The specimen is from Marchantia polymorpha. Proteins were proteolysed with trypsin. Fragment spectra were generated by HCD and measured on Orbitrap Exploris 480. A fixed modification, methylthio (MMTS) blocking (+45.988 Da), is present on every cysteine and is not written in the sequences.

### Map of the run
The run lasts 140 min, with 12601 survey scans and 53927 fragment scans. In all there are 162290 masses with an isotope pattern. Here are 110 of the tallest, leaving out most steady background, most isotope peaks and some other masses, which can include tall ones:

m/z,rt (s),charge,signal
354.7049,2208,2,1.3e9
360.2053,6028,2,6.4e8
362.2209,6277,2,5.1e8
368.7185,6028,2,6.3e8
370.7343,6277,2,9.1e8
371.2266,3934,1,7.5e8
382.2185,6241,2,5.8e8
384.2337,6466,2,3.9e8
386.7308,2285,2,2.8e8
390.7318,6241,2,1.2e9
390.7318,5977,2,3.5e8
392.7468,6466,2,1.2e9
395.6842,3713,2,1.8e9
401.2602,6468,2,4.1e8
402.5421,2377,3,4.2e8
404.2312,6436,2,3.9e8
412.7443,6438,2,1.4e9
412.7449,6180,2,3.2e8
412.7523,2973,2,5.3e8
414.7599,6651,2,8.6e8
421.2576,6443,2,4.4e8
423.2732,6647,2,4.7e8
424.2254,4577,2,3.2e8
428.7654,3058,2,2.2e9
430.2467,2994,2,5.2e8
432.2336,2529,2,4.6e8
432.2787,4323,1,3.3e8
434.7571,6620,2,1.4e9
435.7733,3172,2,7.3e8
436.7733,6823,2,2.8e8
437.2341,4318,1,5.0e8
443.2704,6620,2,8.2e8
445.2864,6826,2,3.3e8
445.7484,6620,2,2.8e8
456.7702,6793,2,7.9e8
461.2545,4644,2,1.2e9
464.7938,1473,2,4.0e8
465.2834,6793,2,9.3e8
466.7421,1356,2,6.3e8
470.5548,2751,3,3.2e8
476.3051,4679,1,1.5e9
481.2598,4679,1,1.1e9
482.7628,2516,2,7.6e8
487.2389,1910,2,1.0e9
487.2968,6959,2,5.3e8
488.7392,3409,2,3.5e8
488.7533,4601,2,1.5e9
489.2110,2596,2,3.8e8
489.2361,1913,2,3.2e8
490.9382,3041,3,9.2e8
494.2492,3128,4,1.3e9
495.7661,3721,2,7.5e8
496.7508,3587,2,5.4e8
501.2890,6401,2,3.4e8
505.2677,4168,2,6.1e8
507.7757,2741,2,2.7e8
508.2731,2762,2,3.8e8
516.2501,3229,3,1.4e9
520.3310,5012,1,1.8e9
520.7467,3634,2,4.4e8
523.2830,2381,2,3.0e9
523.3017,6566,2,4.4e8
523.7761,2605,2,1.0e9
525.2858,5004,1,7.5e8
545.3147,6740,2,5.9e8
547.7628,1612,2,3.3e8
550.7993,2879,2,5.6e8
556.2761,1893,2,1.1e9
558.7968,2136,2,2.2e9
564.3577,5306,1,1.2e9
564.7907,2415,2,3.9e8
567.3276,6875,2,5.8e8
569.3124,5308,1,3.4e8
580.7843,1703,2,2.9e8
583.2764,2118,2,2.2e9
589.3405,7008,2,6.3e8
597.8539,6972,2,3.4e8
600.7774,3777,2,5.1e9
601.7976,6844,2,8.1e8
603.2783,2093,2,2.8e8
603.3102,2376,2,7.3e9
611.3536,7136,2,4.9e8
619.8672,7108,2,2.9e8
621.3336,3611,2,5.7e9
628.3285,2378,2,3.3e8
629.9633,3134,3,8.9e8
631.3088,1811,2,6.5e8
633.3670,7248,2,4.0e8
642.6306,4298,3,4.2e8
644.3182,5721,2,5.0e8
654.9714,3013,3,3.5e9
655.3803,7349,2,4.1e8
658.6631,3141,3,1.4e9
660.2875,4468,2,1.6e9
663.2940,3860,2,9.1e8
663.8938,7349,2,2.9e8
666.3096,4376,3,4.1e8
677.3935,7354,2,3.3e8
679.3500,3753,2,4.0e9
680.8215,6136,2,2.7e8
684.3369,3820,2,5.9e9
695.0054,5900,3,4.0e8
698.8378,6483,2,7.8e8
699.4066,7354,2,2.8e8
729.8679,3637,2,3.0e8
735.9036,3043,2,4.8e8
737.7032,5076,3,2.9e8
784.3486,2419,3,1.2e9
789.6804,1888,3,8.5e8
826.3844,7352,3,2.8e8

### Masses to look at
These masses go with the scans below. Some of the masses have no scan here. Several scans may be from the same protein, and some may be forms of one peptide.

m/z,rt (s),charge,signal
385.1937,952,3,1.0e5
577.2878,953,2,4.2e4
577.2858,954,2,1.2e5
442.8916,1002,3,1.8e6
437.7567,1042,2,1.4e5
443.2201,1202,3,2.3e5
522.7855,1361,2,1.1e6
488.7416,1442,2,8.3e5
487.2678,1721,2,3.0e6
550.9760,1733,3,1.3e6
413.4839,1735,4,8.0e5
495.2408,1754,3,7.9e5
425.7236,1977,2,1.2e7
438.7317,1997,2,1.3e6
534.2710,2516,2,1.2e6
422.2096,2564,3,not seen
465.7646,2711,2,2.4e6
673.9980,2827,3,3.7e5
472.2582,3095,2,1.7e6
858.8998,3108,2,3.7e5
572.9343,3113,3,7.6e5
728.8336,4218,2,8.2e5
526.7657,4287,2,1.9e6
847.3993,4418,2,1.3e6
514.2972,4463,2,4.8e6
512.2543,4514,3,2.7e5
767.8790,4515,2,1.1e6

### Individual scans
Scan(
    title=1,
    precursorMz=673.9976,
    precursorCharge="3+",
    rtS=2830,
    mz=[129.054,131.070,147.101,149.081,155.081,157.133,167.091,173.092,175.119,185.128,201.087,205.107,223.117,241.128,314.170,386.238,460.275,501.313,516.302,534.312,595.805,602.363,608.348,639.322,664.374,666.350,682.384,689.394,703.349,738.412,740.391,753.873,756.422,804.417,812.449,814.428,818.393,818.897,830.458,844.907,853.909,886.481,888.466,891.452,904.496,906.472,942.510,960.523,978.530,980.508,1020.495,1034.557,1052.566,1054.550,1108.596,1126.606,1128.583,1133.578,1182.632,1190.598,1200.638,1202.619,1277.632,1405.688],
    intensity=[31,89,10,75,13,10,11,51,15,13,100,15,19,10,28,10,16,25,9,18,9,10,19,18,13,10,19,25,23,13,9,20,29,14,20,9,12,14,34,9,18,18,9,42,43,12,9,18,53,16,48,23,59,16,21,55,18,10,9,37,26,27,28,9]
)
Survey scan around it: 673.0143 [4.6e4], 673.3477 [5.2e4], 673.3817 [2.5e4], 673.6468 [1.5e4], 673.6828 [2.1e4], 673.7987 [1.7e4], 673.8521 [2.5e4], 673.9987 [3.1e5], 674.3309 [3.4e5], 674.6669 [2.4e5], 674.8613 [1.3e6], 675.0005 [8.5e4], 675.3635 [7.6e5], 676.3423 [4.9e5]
What it could be:
1. AEIAETGASGLESDSTPTKR [99%]
Assigned peaks:
- y_1, 175.119
- y_4, 501.313
- y_5, 602.363
- y_6, 689.394
- y_7, 804.417
- y_8, 891.452
- y_9, 1020.495
- y_10, 1133.578
- y_11, 1190.598
- y_11²⁺, 595.805
- y_12, 1277.632
- y_12²⁺, 639.322
- y_14, 1405.688
- y_14²⁺, 703.349
- y_15²⁺, 753.873
- y_16²⁺, 818.393
- y_17²⁺, 853.909
- b_2, 201.087
- b_3, 314.170
- y_17-H2O²⁺, 844.907
- a_2, 173.092
- y_16²⁺ 13C, 818.897

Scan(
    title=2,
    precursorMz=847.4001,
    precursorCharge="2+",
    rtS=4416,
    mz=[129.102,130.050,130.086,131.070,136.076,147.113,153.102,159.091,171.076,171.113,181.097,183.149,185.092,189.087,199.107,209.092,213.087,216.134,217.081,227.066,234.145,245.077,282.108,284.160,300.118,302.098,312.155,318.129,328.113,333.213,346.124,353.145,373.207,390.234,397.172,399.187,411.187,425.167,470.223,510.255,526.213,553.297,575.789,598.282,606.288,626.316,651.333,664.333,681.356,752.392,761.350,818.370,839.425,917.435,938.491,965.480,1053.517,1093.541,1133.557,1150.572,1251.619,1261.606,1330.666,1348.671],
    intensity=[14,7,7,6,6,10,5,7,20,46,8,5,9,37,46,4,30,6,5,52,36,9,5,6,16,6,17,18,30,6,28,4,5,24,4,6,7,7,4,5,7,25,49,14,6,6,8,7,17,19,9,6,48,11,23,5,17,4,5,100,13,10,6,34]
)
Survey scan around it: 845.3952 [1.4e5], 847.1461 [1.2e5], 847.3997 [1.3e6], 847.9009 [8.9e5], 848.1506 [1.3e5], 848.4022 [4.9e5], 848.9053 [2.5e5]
What it could be:
1. [Acetyl]-SDTPTPDVSAQYGVSK [99%]
Assigned peaks:
- y_1, 147.113
- y_2, 234.145
- y_3, 333.213
- y_4, 390.234
- y_5, 553.297
- y_6, 681.356
- y_7, 752.392
- y_8, 839.425
- y_9, 938.491
- y_10, 1053.517
- y_11, 1150.572
- y_11²⁺, 575.789
- y_12, 1251.619
- y_12²⁺, 626.316
- y_13, 1348.671
- b_1, 130.050
- b_2, 245.077
- b_3, 346.124
- y_1-H2O, 129.102
- y_1-NH3, 130.086
- y_2-H2O, 216.134
- y_4-NH3, 373.207
- y_6-NH3, 664.333
- y_13-H2O, 1330.666
- b_2-H2O, 227.066
- b_3-H2O, 328.113
- b_4-H2O, 425.167
- b_5-H2O, 526.213
- a_2, 217.081
- a_3, 318.129
- TP-CO internal, 171.113
- TP-H2O internal, 181.097
- PD-CO internal, 185.092
- TP internal, 199.107
- PD internal, 213.087
- PDV internal, 312.155
- PDVS internal, 399.187
- PTPD internal, 411.187
- PDVSA internal, 470.223
- PTPDV internal, 510.255
- PDVSAQ internal, 598.282
- imm. Y, 136.076

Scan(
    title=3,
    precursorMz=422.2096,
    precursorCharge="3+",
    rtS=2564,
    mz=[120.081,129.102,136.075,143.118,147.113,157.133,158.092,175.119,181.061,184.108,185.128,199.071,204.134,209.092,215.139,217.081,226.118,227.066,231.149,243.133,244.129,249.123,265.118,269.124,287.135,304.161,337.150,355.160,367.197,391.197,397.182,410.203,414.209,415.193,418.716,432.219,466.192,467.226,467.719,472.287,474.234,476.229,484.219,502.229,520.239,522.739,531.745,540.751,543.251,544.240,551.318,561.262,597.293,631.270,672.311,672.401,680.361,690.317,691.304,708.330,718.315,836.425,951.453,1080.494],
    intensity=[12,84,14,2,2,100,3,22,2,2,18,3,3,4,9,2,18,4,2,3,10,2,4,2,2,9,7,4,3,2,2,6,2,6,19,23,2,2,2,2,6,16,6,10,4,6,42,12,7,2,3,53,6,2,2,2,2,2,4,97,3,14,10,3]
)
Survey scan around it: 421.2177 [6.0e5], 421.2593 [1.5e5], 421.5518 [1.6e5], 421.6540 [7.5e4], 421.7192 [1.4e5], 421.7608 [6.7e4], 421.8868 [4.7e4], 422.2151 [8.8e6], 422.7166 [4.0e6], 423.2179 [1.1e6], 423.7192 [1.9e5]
What it could be:
1. ALEDKFEQER [99%]
Assigned peaks:
- y_1, 175.119
- y_2, 304.161
- y_3, 432.219
- y_4, 561.262
- y_5, 708.330
- y_6, 836.425
- y_6²⁺, 418.716
- y_7, 951.453
- y_7²⁺, 476.229
- y_8, 1080.494
- y_8²⁺, 540.751
- y_9²⁺, 597.293
- b_2, 185.128
- y_1-NH3, 158.092
- y_2-NH3, 287.135
- y_3-H2O, 414.209
- y_3-NH3, 415.193
- y_4-H2O, 543.251
- y_4-NH3, 544.240
- y_5-H2O, 690.317
- y_5-NH3, 691.304
- y_6-NH3²⁺, 410.203
- y_7-H2O²⁺, 467.226
- y_7-NH3²⁺, 467.719
- y_8-H2O²⁺, 531.745
- a_2, 157.133
- LE-CO internal, 215.139
- LE internal, 243.133
- DK internal, 244.129
- DKF internal, 391.197
- EDKF internal, 520.239
- imm. F, 120.081

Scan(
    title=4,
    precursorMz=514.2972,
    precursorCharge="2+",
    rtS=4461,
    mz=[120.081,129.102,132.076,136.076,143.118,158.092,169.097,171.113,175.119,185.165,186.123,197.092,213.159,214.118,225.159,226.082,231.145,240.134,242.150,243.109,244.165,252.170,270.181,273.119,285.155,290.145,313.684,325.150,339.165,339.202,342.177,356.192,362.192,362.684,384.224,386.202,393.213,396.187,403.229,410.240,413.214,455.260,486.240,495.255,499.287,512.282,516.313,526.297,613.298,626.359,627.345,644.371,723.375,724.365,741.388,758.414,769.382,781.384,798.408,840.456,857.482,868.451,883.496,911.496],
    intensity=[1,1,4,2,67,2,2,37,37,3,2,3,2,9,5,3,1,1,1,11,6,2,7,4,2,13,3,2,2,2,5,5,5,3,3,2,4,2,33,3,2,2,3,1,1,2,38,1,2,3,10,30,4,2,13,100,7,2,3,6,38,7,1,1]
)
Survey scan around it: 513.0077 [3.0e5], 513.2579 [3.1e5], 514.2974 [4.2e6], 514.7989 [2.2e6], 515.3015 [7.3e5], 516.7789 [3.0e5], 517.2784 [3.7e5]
What it could be:
1. GLVNQIIDR [99%]
Assigned peaks:
- y_1, 175.119
- y_2, 290.145
- y_3, 403.229
- y_4, 516.313
- y_5, 644.371
- y_6, 758.414
- y_7, 857.482
- b_2, 171.113
- b_3, 270.181
- b_4, 384.224
- b_5, 512.282
- y_1-NH3, 158.092
- y_2-NH3, 273.119
- y_3-NH3, 386.202
- y_4-NH3, 499.287
- y_5-H2O, 626.359
- y_5-NH3, 627.345
- y_5-H2O²⁺, 313.684
- y_6-NH3, 741.388
- y_7-NH3, 840.456
- b_3-H2O, 252.170
- b_5-NH3, 495.255
- a_2, 143.118
- LV-CO internal, 185.165
- VN-CO internal, 186.123
- LV internal, 213.159
- VN internal, 214.118
- QI internal, 242.150
- NQ internal, 243.109
- VNQ internal, 342.177
- NQI internal, 356.192
- LVNQ internal, 455.260

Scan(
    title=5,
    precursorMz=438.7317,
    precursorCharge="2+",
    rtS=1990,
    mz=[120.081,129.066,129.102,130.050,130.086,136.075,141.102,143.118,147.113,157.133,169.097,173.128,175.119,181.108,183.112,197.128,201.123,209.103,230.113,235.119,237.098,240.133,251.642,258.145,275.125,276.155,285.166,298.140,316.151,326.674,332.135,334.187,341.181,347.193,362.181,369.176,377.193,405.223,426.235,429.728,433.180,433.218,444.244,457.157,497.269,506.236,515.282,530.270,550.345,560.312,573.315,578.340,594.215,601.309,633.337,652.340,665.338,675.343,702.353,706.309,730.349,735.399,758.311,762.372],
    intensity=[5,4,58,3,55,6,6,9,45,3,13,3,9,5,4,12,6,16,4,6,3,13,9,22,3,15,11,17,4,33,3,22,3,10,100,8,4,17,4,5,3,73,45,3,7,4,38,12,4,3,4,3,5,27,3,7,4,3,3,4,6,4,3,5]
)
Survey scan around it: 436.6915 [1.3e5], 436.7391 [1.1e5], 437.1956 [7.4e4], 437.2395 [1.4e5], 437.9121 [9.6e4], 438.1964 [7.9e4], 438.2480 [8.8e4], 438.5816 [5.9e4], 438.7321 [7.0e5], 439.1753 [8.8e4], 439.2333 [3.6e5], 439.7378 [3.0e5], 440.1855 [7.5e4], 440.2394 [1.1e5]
What it could be:
1. [Gln->pyro-Glu]-QIHAPAEK [99%]
Assigned peaks:
- y_1, 147.113
- y_2, 276.155
- y_3, 347.193
- y_4, 444.244
- y_5, 515.282
- y_5²⁺, 258.145
- y_6, 652.340
- y_6²⁺, 326.674
- b_3, 362.181
- b_4, 433.218
- b_5, 530.270
- b_6, 601.309
- b_7, 730.349
- y_1-H2O, 129.102
- y_1-NH3, 130.086
- y_4-H2O, 426.235
- y_5-H2O, 497.269
- a_2, 197.128
- a_3, 334.187
- a_4, 405.223
- a_6, 573.315
- a_7, 702.353
- precursor-H2O²⁺, 429.728
- AP-CO internal, 141.102
- AP internal, 169.097
- HA-CO internal, 181.108
- HA internal, 209.103
- APA internal, 240.133
- PAE internal, 298.140
- APAE internal, 369.176
- HAPA internal, 377.193

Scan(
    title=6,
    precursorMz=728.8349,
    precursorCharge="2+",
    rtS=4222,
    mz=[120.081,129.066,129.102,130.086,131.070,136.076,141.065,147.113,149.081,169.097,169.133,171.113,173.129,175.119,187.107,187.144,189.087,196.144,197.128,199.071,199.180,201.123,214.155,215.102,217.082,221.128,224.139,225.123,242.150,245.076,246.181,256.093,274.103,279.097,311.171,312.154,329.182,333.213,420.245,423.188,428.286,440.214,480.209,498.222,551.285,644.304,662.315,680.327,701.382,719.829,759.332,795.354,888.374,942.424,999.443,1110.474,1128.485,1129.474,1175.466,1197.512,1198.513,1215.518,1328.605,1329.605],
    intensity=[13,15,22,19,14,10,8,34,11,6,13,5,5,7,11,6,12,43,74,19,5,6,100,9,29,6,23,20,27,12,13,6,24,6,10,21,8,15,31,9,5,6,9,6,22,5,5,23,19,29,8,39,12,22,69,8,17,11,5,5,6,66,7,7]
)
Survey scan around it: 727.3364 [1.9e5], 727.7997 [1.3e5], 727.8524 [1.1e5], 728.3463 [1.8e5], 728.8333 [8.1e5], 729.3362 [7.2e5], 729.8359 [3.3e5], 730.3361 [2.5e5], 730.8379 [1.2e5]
What it could be:
1. QLSEGFDEMSSVK [99%]
Assigned peaks:
- y_1, 147.113
- y_2, 246.181
- y_3, 333.213
- y_4, 420.245
- y_5, 551.285
- y_6, 680.327
- y_7, 795.354
- y_8, 942.424
- y_9, 999.443
- y_10, 1128.485
- y_11, 1215.518
- y_12, 1328.605
- b_2, 242.150
- b_3, 329.182
- b_6, 662.315
- y_1-H2O, 129.102
- y_1-NH3, 130.086
- y_10-H2O, 1110.474
- y_11-H2O, 1197.512
- b_2-H2O, 224.139
- b_2-NH3, 225.123
- b_3-H2O, 311.171
- b_3-NH3, 312.154
- b_4-H2O, 440.214
- b_5-NH3, 498.222
- b_6-H2O, 644.304
- b_7-H2O, 759.332
- b_8-H2O, 888.374
- a_2, 214.155
- precursor-H2O²⁺, 719.829
- SV-H2O internal, 169.097
- LS-CO internal, 173.129
- SV internal, 187.107
- SE-CO internal, 189.087
- SE-H2O internal, 199.071
- LS internal, 201.123
- SE internal, 217.082
- DE internal, 245.076
- SEG-H2O internal, 256.093
- SEG internal, 274.103
- imm. F, 120.081
- y_11-H2O 13C, 1198.513
- y_12 13C, 1329.605

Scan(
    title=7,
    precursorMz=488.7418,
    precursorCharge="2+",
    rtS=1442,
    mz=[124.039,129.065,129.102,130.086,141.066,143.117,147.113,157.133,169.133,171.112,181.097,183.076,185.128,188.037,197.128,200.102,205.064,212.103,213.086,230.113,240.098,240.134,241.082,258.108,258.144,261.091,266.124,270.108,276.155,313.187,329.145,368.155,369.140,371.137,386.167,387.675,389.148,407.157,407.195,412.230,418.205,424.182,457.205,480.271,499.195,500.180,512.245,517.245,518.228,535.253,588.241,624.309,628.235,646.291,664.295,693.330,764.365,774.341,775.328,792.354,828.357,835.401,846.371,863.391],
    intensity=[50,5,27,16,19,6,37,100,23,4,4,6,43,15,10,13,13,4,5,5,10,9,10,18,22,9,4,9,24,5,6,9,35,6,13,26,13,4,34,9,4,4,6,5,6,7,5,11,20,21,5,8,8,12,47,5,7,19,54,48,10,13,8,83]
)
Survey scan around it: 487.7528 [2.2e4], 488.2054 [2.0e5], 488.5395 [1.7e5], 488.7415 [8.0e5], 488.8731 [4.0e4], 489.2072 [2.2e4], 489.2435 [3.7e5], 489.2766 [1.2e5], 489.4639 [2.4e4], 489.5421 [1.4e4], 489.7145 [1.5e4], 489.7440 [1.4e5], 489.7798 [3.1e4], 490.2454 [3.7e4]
What it could be:
1. LAQEQMEK [99%]
Assigned peaks:
- y_1, 147.113
- y_2, 276.155
- y_3, 407.195
- y_4, 535.253
- y_5, 664.295
- y_6, 792.354
- y_7, 863.391
- b_2, 185.128
- b_3, 313.187
- y_1-H2O, 129.102
- y_1-NH3, 130.086
- y_2-H2O, 258.144
- y_4-H2O, 517.245
- y_4-NH3, 518.228
- y_5-H2O, 646.291
- y_6-H2O, 774.341
- y_6-NH3, 775.328
- y_6-H2O²⁺, 387.675
- y_7-NH3, 846.371
- a_2, 157.133
- AQ internal, 200.102
- QE-CO internal, 230.113
- QE-H2O internal, 240.098
- QE internal, 258.108
- ME internal, 261.091
- AQE internal, 329.145
- QEQ-H2O internal, 368.155
- EQM-H2O internal, 371.137
- QEQ internal, 386.167
- EQM internal, 389.148
- AQEQ internal, 457.205

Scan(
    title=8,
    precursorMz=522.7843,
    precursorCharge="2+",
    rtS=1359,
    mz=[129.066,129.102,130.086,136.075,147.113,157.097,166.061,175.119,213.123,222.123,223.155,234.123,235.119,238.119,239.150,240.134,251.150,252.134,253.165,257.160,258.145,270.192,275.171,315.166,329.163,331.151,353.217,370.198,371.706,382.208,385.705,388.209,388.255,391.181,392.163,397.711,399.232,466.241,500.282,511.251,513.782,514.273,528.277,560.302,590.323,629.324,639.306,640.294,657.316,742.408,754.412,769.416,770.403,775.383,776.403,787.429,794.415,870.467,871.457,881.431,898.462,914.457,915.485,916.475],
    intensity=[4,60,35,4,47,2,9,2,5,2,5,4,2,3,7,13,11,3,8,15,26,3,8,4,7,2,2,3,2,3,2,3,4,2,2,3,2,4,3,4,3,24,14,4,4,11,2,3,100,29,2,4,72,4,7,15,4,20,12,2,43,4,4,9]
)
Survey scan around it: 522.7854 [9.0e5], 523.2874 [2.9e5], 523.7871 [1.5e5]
What it could be:
1. IREEELQK [99%]
Assigned peaks:
- y_1, 147.113
- y_2, 275.171
- y_3, 388.255
- y_6, 775.383
- y_7²⁺, 466.241
- b_2, 270.192
- b_3, 399.232
- b_4, 528.277
- b_5, 657.316
- b_5²⁺, 329.163
- b_6, 770.403
- b_6²⁺, 385.705
- b_7, 898.462
- y_1-H2O, 129.102
- y_1-NH3, 130.086
- y_2-H2O, 257.160
- y_2-NH3, 258.145
- y_7-NH3, 914.457
- b_2-NH3, 253.165
- b_3-NH3, 382.208
- b_4-NH3, 511.251
- b_5-H2O, 639.306
- b_5-NH3, 640.294
- b_7-NH3, 881.431
- a_4, 500.282
- a_5, 629.324
- a_6, 742.408
- a_7, 870.467
- precursor-H2O²⁺, 513.782
- precursor-NH3²⁺, 514.273

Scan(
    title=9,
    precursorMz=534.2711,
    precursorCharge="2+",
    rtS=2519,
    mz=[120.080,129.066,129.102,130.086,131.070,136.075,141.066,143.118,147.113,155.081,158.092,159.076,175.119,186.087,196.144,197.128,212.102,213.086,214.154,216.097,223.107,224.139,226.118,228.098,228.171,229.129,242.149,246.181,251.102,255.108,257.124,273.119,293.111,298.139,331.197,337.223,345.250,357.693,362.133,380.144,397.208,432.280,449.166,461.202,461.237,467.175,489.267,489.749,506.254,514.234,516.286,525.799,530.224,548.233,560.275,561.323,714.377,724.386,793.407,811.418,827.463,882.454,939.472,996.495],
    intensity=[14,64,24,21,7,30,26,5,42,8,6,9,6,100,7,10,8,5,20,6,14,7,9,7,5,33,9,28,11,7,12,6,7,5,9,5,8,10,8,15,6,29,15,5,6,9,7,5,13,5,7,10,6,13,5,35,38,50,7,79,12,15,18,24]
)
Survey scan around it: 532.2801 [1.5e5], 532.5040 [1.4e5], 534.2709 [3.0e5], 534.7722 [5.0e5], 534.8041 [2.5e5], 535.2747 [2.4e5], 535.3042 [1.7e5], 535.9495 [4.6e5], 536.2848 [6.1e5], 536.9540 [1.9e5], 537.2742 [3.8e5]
What it could be:
1. AGGASYESVVK [99%]
Assigned peaks:
- y_1, 147.113
- y_2, 246.181
- y_3, 345.250
- y_4, 432.280
- y_5, 561.323
- y_6, 724.386
- y_7, 811.418
- y_8, 882.454
- y_9, 939.472
- y_10, 996.495
- b_2, 129.066
- b_3, 186.087
- b_4, 257.124
- y_1-H2O, 129.102
- y_1-NH3, 130.086
- y_2-H2O, 228.171
- y_7-H2O, 793.407
- y_7-H2O²⁺, 397.208
- y_9-H2O²⁺, 461.237
- y_10-H2O²⁺, 489.749
- a_3, 158.092
- a_4, 229.129
- AS-H2O internal, 141.066
- AS internal, 159.076
- GAS internal, 216.097
- SY-CO internal, 223.107
- SY internal, 251.102
- GGAS internal, 273.119
- YE internal, 293.111
- SYE-H2O internal, 362.133
- SYE internal, 380.144
- SYES internal, 467.175
- imm. Y, 136.075
Apparently also in the isolation window: QILPQASPSK (2+), giving b_2 242.149, y_3 331.197, y_5 489.267, y_7 714.377, y_8 827.463

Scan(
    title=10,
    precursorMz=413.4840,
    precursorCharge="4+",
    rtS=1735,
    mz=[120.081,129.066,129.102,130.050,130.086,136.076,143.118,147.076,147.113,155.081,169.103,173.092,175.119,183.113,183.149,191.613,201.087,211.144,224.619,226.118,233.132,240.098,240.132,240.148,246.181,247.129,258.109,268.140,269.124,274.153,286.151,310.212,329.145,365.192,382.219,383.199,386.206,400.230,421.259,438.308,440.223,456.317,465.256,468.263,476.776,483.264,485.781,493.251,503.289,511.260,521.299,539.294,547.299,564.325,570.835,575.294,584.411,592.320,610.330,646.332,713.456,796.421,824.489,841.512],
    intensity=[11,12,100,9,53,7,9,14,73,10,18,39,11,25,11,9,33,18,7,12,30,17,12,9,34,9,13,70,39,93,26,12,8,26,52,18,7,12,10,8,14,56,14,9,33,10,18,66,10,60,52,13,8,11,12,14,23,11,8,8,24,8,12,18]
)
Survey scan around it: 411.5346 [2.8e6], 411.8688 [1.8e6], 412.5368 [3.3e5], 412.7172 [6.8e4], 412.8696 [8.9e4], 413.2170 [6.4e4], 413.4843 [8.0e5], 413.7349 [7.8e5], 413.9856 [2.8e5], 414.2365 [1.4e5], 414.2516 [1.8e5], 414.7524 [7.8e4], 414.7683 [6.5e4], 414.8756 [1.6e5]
What it could be:
1. ERPQVAEQEKPIVK [99%]
Assigned peaks:
- y_1, 147.113
- y_2, 246.181
- y_4, 456.317
- y_5, 584.411
- y_6, 713.456
- y_7, 841.512
- y_7²⁺, 421.259
- y_8²⁺, 485.781
- y_9²⁺, 521.299
- y_10²⁺, 570.835
- b_2, 286.151
- b_3, 383.199
- b_4, 511.260
- b_5, 610.330
- y_1-H2O, 129.102
- y_1-NH3, 130.086
- y_4-H2O, 438.308
- y_7-NH3, 824.489
- y_8-H2O²⁺, 476.776
- b_2-H2O, 268.140
- b_2-NH3, 269.124
- b_3-H2O, 365.192
- b_4-H2O, 493.251
- b_4-H2O²⁺, 247.129
- b_5-H2O, 592.320
- a_4, 483.264
- AE-CO internal, 173.092
- PI-CO internal, 183.149
- AE internal, 201.087
- PI internal, 211.144
- PQ internal, 226.118
- EQ-H2O internal, 240.098
- EQ internal, 258.109
- PIV internal, 310.212
- AEQ internal, 329.145
- RPQ internal, 382.219

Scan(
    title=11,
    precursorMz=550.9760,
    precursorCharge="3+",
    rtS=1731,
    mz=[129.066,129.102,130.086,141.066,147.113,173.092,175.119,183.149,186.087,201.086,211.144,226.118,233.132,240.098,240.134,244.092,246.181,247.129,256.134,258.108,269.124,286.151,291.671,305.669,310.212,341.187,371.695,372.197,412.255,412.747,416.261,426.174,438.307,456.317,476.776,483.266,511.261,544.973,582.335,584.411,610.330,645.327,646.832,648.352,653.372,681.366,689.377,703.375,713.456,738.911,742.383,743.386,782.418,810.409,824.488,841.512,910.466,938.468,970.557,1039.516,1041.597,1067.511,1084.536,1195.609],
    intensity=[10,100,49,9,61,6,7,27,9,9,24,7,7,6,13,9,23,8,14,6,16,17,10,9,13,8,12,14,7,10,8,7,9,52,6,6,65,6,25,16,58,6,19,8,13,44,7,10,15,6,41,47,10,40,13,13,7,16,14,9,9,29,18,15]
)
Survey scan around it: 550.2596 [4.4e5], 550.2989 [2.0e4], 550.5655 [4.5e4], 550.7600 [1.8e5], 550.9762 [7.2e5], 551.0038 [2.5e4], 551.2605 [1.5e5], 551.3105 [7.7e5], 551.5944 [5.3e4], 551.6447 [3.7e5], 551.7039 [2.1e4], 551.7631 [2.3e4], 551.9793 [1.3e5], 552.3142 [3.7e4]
Same neutral mass as scan 10, at another charge and at about the same time. The peaks in common include that scan's b_4, b_5, y_1, y_2, y_4, y_5, y_6 and y_7.
What it could be:
1. ERPQVAEQEKPIVK [98%]
Assigned peaks:
- y_1, 147.113
- y_2, 246.181
- y_4, 456.317
- y_5, 584.411
- y_6, 713.456
- y_7, 841.512
- y_8, 970.557
- y_9, 1041.597
- b_2, 286.151
- b_4, 511.261
- b_4²⁺, 256.134
- b_5, 610.330
- b_5²⁺, 305.669
- b_6, 681.366
- b_6²⁺, 341.187
- b_7, 810.409
- b_8, 938.468
- b_9, 1067.511
- b_10, 1195.609
- b_11²⁺, 646.832
- b_12²⁺, 703.375
- y_1-H2O, 129.102
- y_1-NH3, 130.086
- y_4-H2O, 438.307
- y_7-NH3, 824.488
- y_7-H2O²⁺, 412.255
- y_7-NH3²⁺, 412.747
- y_8-H2O²⁺, 476.776
- b_2-NH3, 269.124
- b_4-H2O²⁺, 247.129
- a_4, 483.266
- a_5, 582.335
- a_6, 653.372
- a_7, 782.418
- a_9, 1039.516
- precursor-H2O³⁺, 544.973
- AE-CO internal, 173.092
- PI-CO internal, 183.149
- AE internal, 201.086
- PI internal, 211.144
- PQ internal, 226.118
- EQ-H2O internal, 240.098
- EQ internal, 258.108
- PIV internal, 310.212

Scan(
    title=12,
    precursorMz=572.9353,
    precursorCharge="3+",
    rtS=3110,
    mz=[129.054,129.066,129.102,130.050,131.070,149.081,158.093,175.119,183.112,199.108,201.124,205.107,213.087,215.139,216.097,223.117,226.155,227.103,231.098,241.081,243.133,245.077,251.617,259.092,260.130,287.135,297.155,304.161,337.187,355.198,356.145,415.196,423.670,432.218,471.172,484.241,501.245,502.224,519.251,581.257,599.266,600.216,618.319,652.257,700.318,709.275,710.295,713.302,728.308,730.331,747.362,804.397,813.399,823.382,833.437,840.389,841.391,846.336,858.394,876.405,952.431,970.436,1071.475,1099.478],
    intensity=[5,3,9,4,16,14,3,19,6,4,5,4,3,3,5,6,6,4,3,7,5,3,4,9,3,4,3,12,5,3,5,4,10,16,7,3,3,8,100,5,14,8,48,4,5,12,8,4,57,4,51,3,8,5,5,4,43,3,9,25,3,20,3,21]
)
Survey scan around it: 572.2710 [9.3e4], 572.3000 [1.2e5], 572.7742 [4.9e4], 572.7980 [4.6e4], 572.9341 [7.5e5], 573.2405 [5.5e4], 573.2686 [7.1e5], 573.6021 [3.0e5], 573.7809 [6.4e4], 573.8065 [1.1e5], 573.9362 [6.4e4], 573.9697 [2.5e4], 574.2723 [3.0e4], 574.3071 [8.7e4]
What it could be:
1. KPEEDELEEVSQER [99%]
Assigned peaks:
- y_1, 175.119
- y_2, 304.161
- y_3, 432.218
- y_4, 519.251
- y_4²⁺, 260.130
- y_5, 618.319
- y_6, 747.362
- y_7, 876.405
- b_2, 226.155
- b_3, 355.198
- b_4, 484.241
- b_5, 599.266
- b_6, 728.308
- b_7, 841.391
- b_8, 970.436
- b_9, 1099.478
- y_1-NH3, 158.093
- y_2-NH3, 287.135
- y_3-NH3, 415.196
- y_4-H2O, 501.245
- y_4-NH3, 502.224
- y_4-NH3²⁺, 251.617
- y_6-NH3, 730.331
- y_7-H2O, 858.394
- b_3-H2O, 337.187
- b_5-H2O, 581.257
- b_6-H2O, 710.295
- b_6-NH3²⁺, 356.145
- b_7-H2O, 823.382
- b_8-H2O, 952.431
- a_6, 700.318
- a_7, 813.399
- a_9, 1071.475
- PE-CO internal, 199.108
- EL-CO internal, 215.139
- SQ internal, 216.097
- PE internal, 227.103
- EE-CO internal, 231.098
- EE-H2O internal, 241.081
- EL internal, 243.133
- ED internal, 245.077
- EE internal, 259.092
- PEED internal, 471.172
- PEEDE internal, 600.216
- PEEDEL internal, 713.302

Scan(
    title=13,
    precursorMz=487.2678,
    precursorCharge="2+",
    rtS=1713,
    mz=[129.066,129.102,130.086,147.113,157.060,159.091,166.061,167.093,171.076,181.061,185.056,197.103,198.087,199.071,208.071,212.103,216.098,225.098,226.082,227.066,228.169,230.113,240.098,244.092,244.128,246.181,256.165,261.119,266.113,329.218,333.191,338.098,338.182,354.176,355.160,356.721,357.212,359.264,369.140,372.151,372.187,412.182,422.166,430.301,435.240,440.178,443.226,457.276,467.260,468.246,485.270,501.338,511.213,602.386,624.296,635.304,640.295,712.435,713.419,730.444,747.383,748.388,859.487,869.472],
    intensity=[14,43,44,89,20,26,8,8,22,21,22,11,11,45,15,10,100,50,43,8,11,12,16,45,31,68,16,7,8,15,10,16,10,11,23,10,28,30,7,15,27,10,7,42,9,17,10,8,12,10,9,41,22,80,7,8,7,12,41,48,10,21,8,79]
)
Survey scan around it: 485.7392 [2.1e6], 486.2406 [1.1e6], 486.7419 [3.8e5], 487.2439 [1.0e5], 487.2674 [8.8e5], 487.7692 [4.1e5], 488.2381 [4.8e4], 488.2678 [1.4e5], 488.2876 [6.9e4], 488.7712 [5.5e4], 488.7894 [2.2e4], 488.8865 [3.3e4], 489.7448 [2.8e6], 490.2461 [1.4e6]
What it could be:
1. NEQTAAIVK [99%]
Assigned peaks:
- y_1, 147.113
- y_2, 246.181
- y_3, 359.264
- y_4, 430.301
- y_5, 501.338
- y_6, 602.386
- y_7, 730.444
- y_8, 859.487
- b_2, 244.092
- b_3, 372.151
- y_1-H2O, 129.102
- y_1-NH3, 130.086
- y_2-H2O, 228.169
- y_7-H2O, 712.435
- y_7-NH3, 713.419
- y_7-H2O²⁺, 356.721
- y_7-NH3²⁺, 357.212
- b_2-H2O, 226.082
- b_2-NH3, 227.066
- a_2, 216.098
- QT-H2O internal, 212.103
- QT internal, 230.113
- TAA internal, 244.128
- AAI internal, 256.165
- QTAA internal, 372.187

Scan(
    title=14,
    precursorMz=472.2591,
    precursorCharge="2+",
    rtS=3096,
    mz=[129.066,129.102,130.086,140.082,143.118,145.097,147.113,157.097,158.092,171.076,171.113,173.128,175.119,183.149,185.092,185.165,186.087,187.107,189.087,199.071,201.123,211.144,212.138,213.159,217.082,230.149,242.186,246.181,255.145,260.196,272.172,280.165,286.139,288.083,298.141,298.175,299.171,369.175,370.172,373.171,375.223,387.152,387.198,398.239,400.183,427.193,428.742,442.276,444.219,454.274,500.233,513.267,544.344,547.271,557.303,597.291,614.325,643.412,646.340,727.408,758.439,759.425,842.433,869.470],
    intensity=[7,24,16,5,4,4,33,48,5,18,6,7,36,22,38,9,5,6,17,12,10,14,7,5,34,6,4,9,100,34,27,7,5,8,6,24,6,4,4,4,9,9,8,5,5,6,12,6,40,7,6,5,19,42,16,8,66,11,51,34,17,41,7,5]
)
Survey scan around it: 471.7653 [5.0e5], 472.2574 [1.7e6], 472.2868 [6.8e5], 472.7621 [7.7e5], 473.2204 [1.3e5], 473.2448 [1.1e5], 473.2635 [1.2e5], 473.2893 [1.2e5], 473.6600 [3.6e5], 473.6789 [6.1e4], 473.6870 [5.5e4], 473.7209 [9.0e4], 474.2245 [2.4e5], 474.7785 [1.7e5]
What it could be:
1. SPLVGDDLK [99%]
Assigned peaks:
- y_1, 147.113
- y_2, 260.196
- y_3, 375.223
- y_5, 547.271
- y_6, 646.340
- y_7, 759.425
- y_8²⁺, 428.742
- b_2, 185.092
- b_3, 298.175
- y_1-H2O, 129.102
- y_1-NH3, 130.086
- y_2-H2O, 242.186
- b_3-H2O, 280.165
- a_2, 157.097
- GDD internal, 288.083
- VGDD internal, 387.152
- PLVGDD internal, 597.291
Apparently also in the isolation window: TDLGLGPDR (2+), giving y_1 175.119, b_2 217.082, y_3 387.198, y_4 444.219, y_5 557.303, y_6 614.325, y_7 727.408, y_8 842.433

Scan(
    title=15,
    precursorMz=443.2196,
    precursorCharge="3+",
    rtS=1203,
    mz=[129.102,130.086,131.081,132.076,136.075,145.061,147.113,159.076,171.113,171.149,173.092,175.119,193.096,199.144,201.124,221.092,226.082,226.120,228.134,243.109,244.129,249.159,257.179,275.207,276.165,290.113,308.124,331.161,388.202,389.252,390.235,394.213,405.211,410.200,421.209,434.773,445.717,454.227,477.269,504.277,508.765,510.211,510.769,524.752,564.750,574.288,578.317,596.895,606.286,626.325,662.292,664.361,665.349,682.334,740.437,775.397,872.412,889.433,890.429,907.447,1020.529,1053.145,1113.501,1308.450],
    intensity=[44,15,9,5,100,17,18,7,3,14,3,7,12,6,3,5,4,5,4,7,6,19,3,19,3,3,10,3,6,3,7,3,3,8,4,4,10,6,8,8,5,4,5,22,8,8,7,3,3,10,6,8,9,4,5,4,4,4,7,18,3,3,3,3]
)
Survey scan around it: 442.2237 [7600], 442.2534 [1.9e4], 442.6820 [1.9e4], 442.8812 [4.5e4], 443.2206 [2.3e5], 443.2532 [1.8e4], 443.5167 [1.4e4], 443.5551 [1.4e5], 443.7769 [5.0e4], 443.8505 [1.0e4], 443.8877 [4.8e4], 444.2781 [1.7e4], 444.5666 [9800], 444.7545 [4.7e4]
What it could be:
1. SGYINQSTSN[Deamidated]KK [99%]
Assigned peaks:
- y_1, 147.113
- y_2, 275.207
- y_3, 390.235
- y_4, 477.269
- y_5, 578.317
- y_6, 665.349
- y_8, 907.447
- y_8²⁺, 454.227
- y_9, 1020.529
- y_9²⁺, 510.769
- b_2, 145.061
- b_3, 308.124
- b_4, 421.209
- y_1-H2O, 129.102
- y_1-NH3, 130.086
- y_7-H2O, 775.397
- y_7-H2O²⁺, 388.202
- y_8-H2O, 889.433
- y_8-NH3, 890.429
- y_8-NH3²⁺, 445.717
- b_3-H2O, 290.113
- GY-CO internal, 193.096
- GY internal, 221.092
- IN internal, 228.134
- NQ internal, 243.109
- N[Deamidated]K internal, 244.129
- SN[Deamidated]K internal, 331.161
- imm. Y, 136.075

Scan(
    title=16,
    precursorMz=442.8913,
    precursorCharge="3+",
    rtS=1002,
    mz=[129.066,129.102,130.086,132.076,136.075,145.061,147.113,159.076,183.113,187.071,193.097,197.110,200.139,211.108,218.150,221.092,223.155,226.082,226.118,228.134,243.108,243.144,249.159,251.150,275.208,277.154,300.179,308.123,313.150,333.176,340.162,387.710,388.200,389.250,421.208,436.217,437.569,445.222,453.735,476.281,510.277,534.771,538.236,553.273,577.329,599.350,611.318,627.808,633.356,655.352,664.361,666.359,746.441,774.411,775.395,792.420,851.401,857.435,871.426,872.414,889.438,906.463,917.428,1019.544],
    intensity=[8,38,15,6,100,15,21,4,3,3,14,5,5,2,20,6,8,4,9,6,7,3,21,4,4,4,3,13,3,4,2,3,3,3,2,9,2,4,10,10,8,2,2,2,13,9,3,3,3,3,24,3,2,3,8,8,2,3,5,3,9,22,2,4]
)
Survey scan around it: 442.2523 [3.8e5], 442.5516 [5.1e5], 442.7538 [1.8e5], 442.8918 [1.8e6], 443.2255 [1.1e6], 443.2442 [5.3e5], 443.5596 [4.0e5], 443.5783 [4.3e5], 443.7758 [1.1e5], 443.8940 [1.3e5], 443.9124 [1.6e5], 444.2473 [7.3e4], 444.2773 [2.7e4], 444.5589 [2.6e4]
Relative to scan 15, this peptide measures about 0.98 Da lighter. The peaks in common include that scan's b_2, b_3, b_4, y_1 and y_2. Moved by the same mass: scan 15's y_3 to 389.250, y_4 to 476.281, y_5 to 577.329, y_6 to 664.361, y_8 to 906.463.
What it could be:
1. SGYINQSTSNKK [99%]
Assigned peaks:
- y_1, 147.113
- y_2, 275.208
- y_3, 389.250
- y_4, 476.281
- y_5, 577.329
- y_6, 664.361
- y_7, 792.420
- y_8, 906.463
- y_8²⁺, 453.735
- y_9, 1019.544
- y_9²⁺, 510.277
- b_2, 145.061
- b_3, 308.123
- b_4, 421.208
- y_1-H2O, 129.102
- y_1-NH3, 130.086
- y_7-H2O, 774.411
- y_7-NH3, 775.395
- y_7-H2O²⁺, 387.710
- y_7-NH3²⁺, 388.200
- y_8-NH3, 889.438
- y_8-NH3²⁺, 445.222
- y_11-H2O²⁺, 611.318
- GY-CO internal, 193.097
- IN-CO internal, 200.139
- GY internal, 221.092
- IN internal, 228.134
- NQ internal, 243.108
- NK internal, 243.144
- YI-CO internal, 249.159
- YI internal, 277.154
- imm. Y, 136.075
Apparently also in the isolation window: HIQSSLAK (2+), giving y_2 218.150, b_2 251.150, b_5 553.273, y_6 633.356, b_6 666.359, y_7 746.441

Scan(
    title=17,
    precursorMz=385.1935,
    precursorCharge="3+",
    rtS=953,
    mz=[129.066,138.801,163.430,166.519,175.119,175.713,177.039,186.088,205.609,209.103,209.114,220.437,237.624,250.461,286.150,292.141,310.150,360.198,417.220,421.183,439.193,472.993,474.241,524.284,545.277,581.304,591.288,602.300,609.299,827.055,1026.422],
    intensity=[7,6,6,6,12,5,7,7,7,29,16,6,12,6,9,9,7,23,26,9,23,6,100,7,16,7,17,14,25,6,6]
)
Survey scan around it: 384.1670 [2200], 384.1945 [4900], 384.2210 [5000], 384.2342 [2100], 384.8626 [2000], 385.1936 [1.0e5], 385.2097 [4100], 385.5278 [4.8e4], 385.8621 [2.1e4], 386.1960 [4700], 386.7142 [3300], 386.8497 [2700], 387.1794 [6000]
What it could be:
1. AHTELGAGGGQR [99%]
Assigned peaks:
- y_1, 175.119
- y_3, 360.198
- y_4, 417.220
- y_4²⁺, 209.114
- y_5, 474.241
- y_5²⁺, 237.624
- y_6, 545.277
- y_7, 602.300
- b_2, 209.103
- b_3, 310.150
- b_4, 439.193
- b_6, 609.299
- y_2-NH3, 286.150
- b_3-H2O, 292.141
- b_4-H2O, 421.183
- b_6-H2O, 591.288
- a_6, 581.304
- GA internal, 129.066
- GQ internal, 186.088

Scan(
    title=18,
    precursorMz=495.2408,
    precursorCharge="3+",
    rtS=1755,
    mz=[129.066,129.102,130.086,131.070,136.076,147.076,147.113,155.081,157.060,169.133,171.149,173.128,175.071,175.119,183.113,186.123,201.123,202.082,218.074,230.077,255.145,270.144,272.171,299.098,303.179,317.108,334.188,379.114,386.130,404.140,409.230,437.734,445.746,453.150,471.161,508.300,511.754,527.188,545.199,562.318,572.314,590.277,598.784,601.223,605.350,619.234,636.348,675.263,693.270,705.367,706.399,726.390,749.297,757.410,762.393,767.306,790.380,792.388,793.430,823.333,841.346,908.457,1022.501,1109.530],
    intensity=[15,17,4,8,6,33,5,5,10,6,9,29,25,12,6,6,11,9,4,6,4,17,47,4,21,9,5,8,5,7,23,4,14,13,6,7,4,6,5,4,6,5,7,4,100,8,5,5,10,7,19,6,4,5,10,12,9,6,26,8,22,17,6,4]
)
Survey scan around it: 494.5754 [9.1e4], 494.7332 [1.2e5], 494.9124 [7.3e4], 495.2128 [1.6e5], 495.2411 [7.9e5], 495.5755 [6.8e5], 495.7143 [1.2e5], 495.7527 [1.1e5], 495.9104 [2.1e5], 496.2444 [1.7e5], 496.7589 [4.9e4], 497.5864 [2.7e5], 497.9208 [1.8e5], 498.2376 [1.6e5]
What it could be:
1. SSLSSNDSTPVHPR [99%]
Assigned peaks:
- y_1, 175.119
- y_2, 272.171
- y_3, 409.230
- y_4, 508.300
- y_5, 605.350
- y_5²⁺, 303.179
- y_6, 706.399
- y_7, 793.430
- y_8, 908.457
- y_9, 1022.501
- y_9²⁺, 511.754
- y_10, 1109.530
- y_11²⁺, 598.784
- b_2, 175.071
- y_2-NH3, 255.145
- y_11-NH3²⁺, 590.277
- b_2-H2O, 157.060
- b_3-H2O, 270.144
- a_2, 147.076
- SL-CO internal, 173.128
- SL-H2O internal, 183.113
- SL internal, 201.123
- SN internal, 202.082
- ND internal, 230.077
- SND-H2O internal, 299.098
- SND internal, 317.108
- PVH internal, 334.188
- SSND internal, 404.140

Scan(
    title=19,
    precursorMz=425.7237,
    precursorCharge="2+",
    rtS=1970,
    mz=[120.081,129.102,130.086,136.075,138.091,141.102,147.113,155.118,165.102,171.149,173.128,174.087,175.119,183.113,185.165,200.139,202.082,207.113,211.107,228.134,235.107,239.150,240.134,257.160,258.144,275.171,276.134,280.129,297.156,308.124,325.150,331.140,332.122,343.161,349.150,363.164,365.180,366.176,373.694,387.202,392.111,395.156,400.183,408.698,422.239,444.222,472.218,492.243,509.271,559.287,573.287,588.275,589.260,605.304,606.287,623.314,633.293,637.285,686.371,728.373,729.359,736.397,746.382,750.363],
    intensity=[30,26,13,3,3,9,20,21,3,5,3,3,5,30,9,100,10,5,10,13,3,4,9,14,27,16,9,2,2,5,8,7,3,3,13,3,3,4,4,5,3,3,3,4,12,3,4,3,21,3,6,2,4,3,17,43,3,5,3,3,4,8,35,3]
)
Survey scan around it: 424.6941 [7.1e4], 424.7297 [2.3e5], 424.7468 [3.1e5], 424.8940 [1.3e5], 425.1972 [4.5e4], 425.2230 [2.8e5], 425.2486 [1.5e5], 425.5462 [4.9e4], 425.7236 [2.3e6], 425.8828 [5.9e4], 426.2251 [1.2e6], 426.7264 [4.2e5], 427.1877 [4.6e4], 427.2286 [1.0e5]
What it could be:
1. NLNSFQK [99%]
Assigned peaks:
- y_1, 147.113
- y_2, 275.171
- y_3, 422.239
- y_4, 509.271
- y_5, 623.314
- y_6, 736.397
- b_2, 228.134
- y_1-H2O, 129.102
- y_1-NH3, 130.086
- y_2-H2O, 257.160
- y_2-NH3, 258.144
- y_4-NH3, 492.243
- y_5-H2O, 605.304
- y_5-NH3, 606.287
- b_2-NH3, 211.107
- b_3-NH3, 325.150
- a_2, 200.139
- NS-CO internal, 174.087
- NS internal, 202.082
- SF-CO internal, 207.113
- SF internal, 235.107
- FQ internal, 276.134
- NSF-H2O internal, 331.140
- NSF internal, 349.150
- SFQ internal, 363.164
- imm. F, 120.081

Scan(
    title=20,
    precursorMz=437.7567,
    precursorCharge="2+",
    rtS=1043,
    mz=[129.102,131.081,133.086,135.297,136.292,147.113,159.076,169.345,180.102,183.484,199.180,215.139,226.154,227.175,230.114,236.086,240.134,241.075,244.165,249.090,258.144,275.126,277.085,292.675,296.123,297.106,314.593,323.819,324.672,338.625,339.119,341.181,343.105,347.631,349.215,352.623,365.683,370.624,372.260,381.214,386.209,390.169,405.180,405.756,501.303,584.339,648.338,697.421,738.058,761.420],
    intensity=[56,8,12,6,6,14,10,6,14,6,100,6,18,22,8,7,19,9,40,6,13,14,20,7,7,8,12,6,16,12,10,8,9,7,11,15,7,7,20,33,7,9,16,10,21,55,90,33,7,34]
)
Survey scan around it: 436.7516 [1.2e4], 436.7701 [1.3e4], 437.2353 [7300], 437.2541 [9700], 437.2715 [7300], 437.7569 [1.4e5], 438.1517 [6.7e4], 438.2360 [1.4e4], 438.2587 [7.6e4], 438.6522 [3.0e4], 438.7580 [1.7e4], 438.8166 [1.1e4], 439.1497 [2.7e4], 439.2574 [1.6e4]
What it could be:
1. LLM[Oxidation]EKPK [99%]
Assigned peaks:
- y_1, 147.113
- y_2, 244.165
- y_3, 372.260
- y_4, 501.303
- y_5, 648.338
- y_5²⁺, 324.672
- y_6, 761.420
- y_6²⁺, 381.214
- b_2, 227.175
- y_1-H2O, 129.102
- y_2-H2O, 226.154
- y_5-CH4SO, 584.339
- y_5-CH4SO²⁺, 292.675
- y_6-CH4SO, 697.421
- y_6-CH4SO²⁺, 349.215
- a_2, 199.180
- precursor-CH4SO²⁺, 405.756
- EK-H2O internal, 240.134
- M[Oxidation]E-CO internal, 249.090
- EK internal, 258.144
- M[Oxidation]E internal, 277.085
- LM[Oxidation]E internal, 390.169
- M[Oxidation]EK internal, 405.180

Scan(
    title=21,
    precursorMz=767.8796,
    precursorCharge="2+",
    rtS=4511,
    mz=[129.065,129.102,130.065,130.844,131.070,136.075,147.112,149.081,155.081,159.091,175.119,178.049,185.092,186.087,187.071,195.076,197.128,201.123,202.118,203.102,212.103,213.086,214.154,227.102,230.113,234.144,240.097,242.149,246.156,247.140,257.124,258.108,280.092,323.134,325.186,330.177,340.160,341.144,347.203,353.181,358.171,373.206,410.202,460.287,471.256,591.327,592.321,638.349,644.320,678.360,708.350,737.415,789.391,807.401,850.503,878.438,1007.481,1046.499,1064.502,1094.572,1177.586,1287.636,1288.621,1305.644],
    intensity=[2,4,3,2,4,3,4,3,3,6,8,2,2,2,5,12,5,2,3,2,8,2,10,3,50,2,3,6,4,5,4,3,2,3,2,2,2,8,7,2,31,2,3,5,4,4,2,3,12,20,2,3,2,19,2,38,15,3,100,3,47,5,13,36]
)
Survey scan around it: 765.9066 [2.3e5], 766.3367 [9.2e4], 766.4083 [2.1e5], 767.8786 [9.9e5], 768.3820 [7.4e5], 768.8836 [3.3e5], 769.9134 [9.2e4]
What it could be:
1. TQQLGEAESMLTAR [99%]
Assigned peaks:
- y_1, 175.119
- y_2, 246.156
- y_3, 347.203
- y_4, 460.287
- y_5, 591.327
- y_6, 678.360
- y_7, 807.401
- y_8, 878.438
- y_9, 1007.481
- y_10, 1064.502
- y_11, 1177.586
- y_12, 1305.644
- b_2, 230.113
- b_3, 358.171
- b_4, 471.256
- y_7-H2O, 789.391
- y_10-H2O, 1046.499
- y_12-H2O, 1287.636
- y_12-NH3, 1288.621
- y_12-H2O²⁺, 644.320
- y_13-H2O²⁺, 708.350
- b_2-H2O, 212.103
- b_2-NH3, 213.086
- b_3-H2O, 340.160
- b_3-NH3, 341.144
- a_2, 202.118
- a_3, 330.177
- GE internal, 187.071
- QL-CO internal, 214.154
- GEA-H2O internal, 240.097
- QL internal, 242.149
- QQ internal, 257.124
- GEA internal, 258.108

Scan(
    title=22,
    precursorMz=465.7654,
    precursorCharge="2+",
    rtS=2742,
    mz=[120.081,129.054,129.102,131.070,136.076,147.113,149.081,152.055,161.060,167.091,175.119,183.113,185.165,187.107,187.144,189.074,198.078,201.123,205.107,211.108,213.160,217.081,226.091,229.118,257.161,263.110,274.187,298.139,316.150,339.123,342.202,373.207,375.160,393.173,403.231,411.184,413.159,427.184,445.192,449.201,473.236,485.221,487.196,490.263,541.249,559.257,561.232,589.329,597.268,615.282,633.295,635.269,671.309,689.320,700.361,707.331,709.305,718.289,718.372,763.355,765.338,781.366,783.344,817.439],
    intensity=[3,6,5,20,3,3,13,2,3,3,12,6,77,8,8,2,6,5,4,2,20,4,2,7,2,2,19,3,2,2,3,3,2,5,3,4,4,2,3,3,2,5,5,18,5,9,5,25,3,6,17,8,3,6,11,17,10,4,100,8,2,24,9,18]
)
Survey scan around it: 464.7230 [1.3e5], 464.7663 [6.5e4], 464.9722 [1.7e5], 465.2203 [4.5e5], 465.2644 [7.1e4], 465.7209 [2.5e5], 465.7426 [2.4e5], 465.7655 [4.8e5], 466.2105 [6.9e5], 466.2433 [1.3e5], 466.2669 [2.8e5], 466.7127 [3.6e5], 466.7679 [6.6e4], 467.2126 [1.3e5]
What it could be:
1. LVEVSEVR [99%]
Assigned peaks:
- y_1, 175.119
- y_2, 274.187
- y_3, 403.231
- y_4, 490.263
- y_5, 589.329
- y_6, 718.372
- y_7, 817.439
- b_2, 213.160
- b_3, 342.202
- y_2-NH3, 257.161
- y_4-NH3, 473.236
- y_6-H2O, 700.361
- a_2, 185.165
- VS internal, 187.107
- VE-CO internal, 201.123
- VE-H2O internal, 211.108
- SE internal, 217.081
- VE internal, 229.118
- EVS-H2O internal, 298.139
- EVS internal, 316.150
- EVSE internal, 445.192

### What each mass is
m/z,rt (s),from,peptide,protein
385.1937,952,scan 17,AHTELGAGGGQR,Transcription initiation factor TFIID subunit 1 (A0AAF6BL89)
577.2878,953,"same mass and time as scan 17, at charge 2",AHTELGAGGGQR,Transcription initiation factor TFIID subunit 1 (A0AAF6BL89)
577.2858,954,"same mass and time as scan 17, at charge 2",AHTELGAGGGQR,Transcription initiation factor TFIID subunit 1 (A0AAF6BL89)
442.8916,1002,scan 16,SGYINQSTSNKK,rps4
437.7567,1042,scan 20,LLM[Oxidation]EKPK,Transcription initiation factor TFIID subunit 1 (A0AAF6BL89)
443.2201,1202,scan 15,SGYINQSTSN[Deamidated]KK,rps4
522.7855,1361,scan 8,IREEELQK,Transcription initiation factor TFIID subunit 1 (A0AAF6BL89)
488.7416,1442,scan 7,LAQEQMEK,Transcription initiation factor TFIID subunit 1 (A0AAF6BL89)
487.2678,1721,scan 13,NEQTAAIVK,Kinesin-like calmodulin-binding protein (A0A1L7B568)
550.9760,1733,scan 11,ERPQVAEQEKPIVK,Transcription initiation factor TFIID subunit 1 (A0AAF6BL89)
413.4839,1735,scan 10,ERPQVAEQEKPIVK,Transcription initiation factor TFIID subunit 1 (A0AAF6BL89)
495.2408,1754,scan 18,SSLSSNDSTPVHPR,Kinesin-like calmodulin-binding protein (A0A1L7B568)
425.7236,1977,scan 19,NLNSFQK,rps4
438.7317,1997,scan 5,[Gln->pyro-Glu]-QIHAPAEK,Transcription initiation factor TFIID subunit 1 (A0AAF6BL89)
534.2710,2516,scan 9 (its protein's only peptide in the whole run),AGGASYESVVK,Uncharacterized protein (A0A176W1C2) (rests on one peptide)
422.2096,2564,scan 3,ALEDKFEQER,Kinesin-like calmodulin-binding protein (A0A1L7B568)
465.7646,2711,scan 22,LVEVSEVR,Transcription initiation factor TFIID subunit 1 (A0AAF6BL89)
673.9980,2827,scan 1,AEIAETGASGLESDSTPTKR,Kinesin-like calmodulin-binding protein (A0A1L7B568)
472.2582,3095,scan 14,SPLVGDDLK,Transcription initiation factor TFIID subunit 1 (A0AAF6BL89)
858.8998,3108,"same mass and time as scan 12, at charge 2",KPEEDELEEVSQER,Kinesin-like calmodulin-binding protein (A0A1L7B568)
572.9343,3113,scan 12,KPEEDELEEVSQER,Kinesin-like calmodulin-binding protein (A0A1L7B568)
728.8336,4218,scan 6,QLSEGFDEMSSVK,Phospholipid-transporting ATPase (A0A176VVT2)
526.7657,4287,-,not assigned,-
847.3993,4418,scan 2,[Acetyl]-SDTPTPDVSAQYGVSK,Kinesin-like calmodulin-binding protein (A0A1L7B568)
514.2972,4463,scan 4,GLVNQIIDR,rps4
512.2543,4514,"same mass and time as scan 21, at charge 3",TQQLGEAESMLTAR,Kinesin-like calmodulin-binding protein (A0A1L7B568)
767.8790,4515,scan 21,TQQLGEAESMLTAR,Kinesin-like calmodulin-binding protein (A0A1L7B568)

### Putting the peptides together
- Scans 1, 2, 3, 12, 13, 18 and 21: 7 peptides of Kinesin-like calmodulin-binding protein (MARPO_0012s0174, A0A1L7B568). These scans cover residues 2-17, 19-32, 740-759, 839-848, 866-879, 907-915 and 1302-1315 of its 1331 residues.
- Scans 4, 15, 16 and 19: 3 peptides of Small ribosomal subunit protein uS4c (rps4, P06358). These scans cover residues 30-41, 152-158 and 174-182 of its 202 residues.
- Scans 5, 7, 8, 10, 11, 14, 17, 20 and 22: 8 peptides of Transcription initiation factor TFIID subunit 1 (Mp_5g22790, A0AAF6BL89). These scans cover residues 201-208, 1602-1624, 1756-1763, 1859-1866, 1894-1900, 1905-1912 and 1937-1948 of its 2103 residues.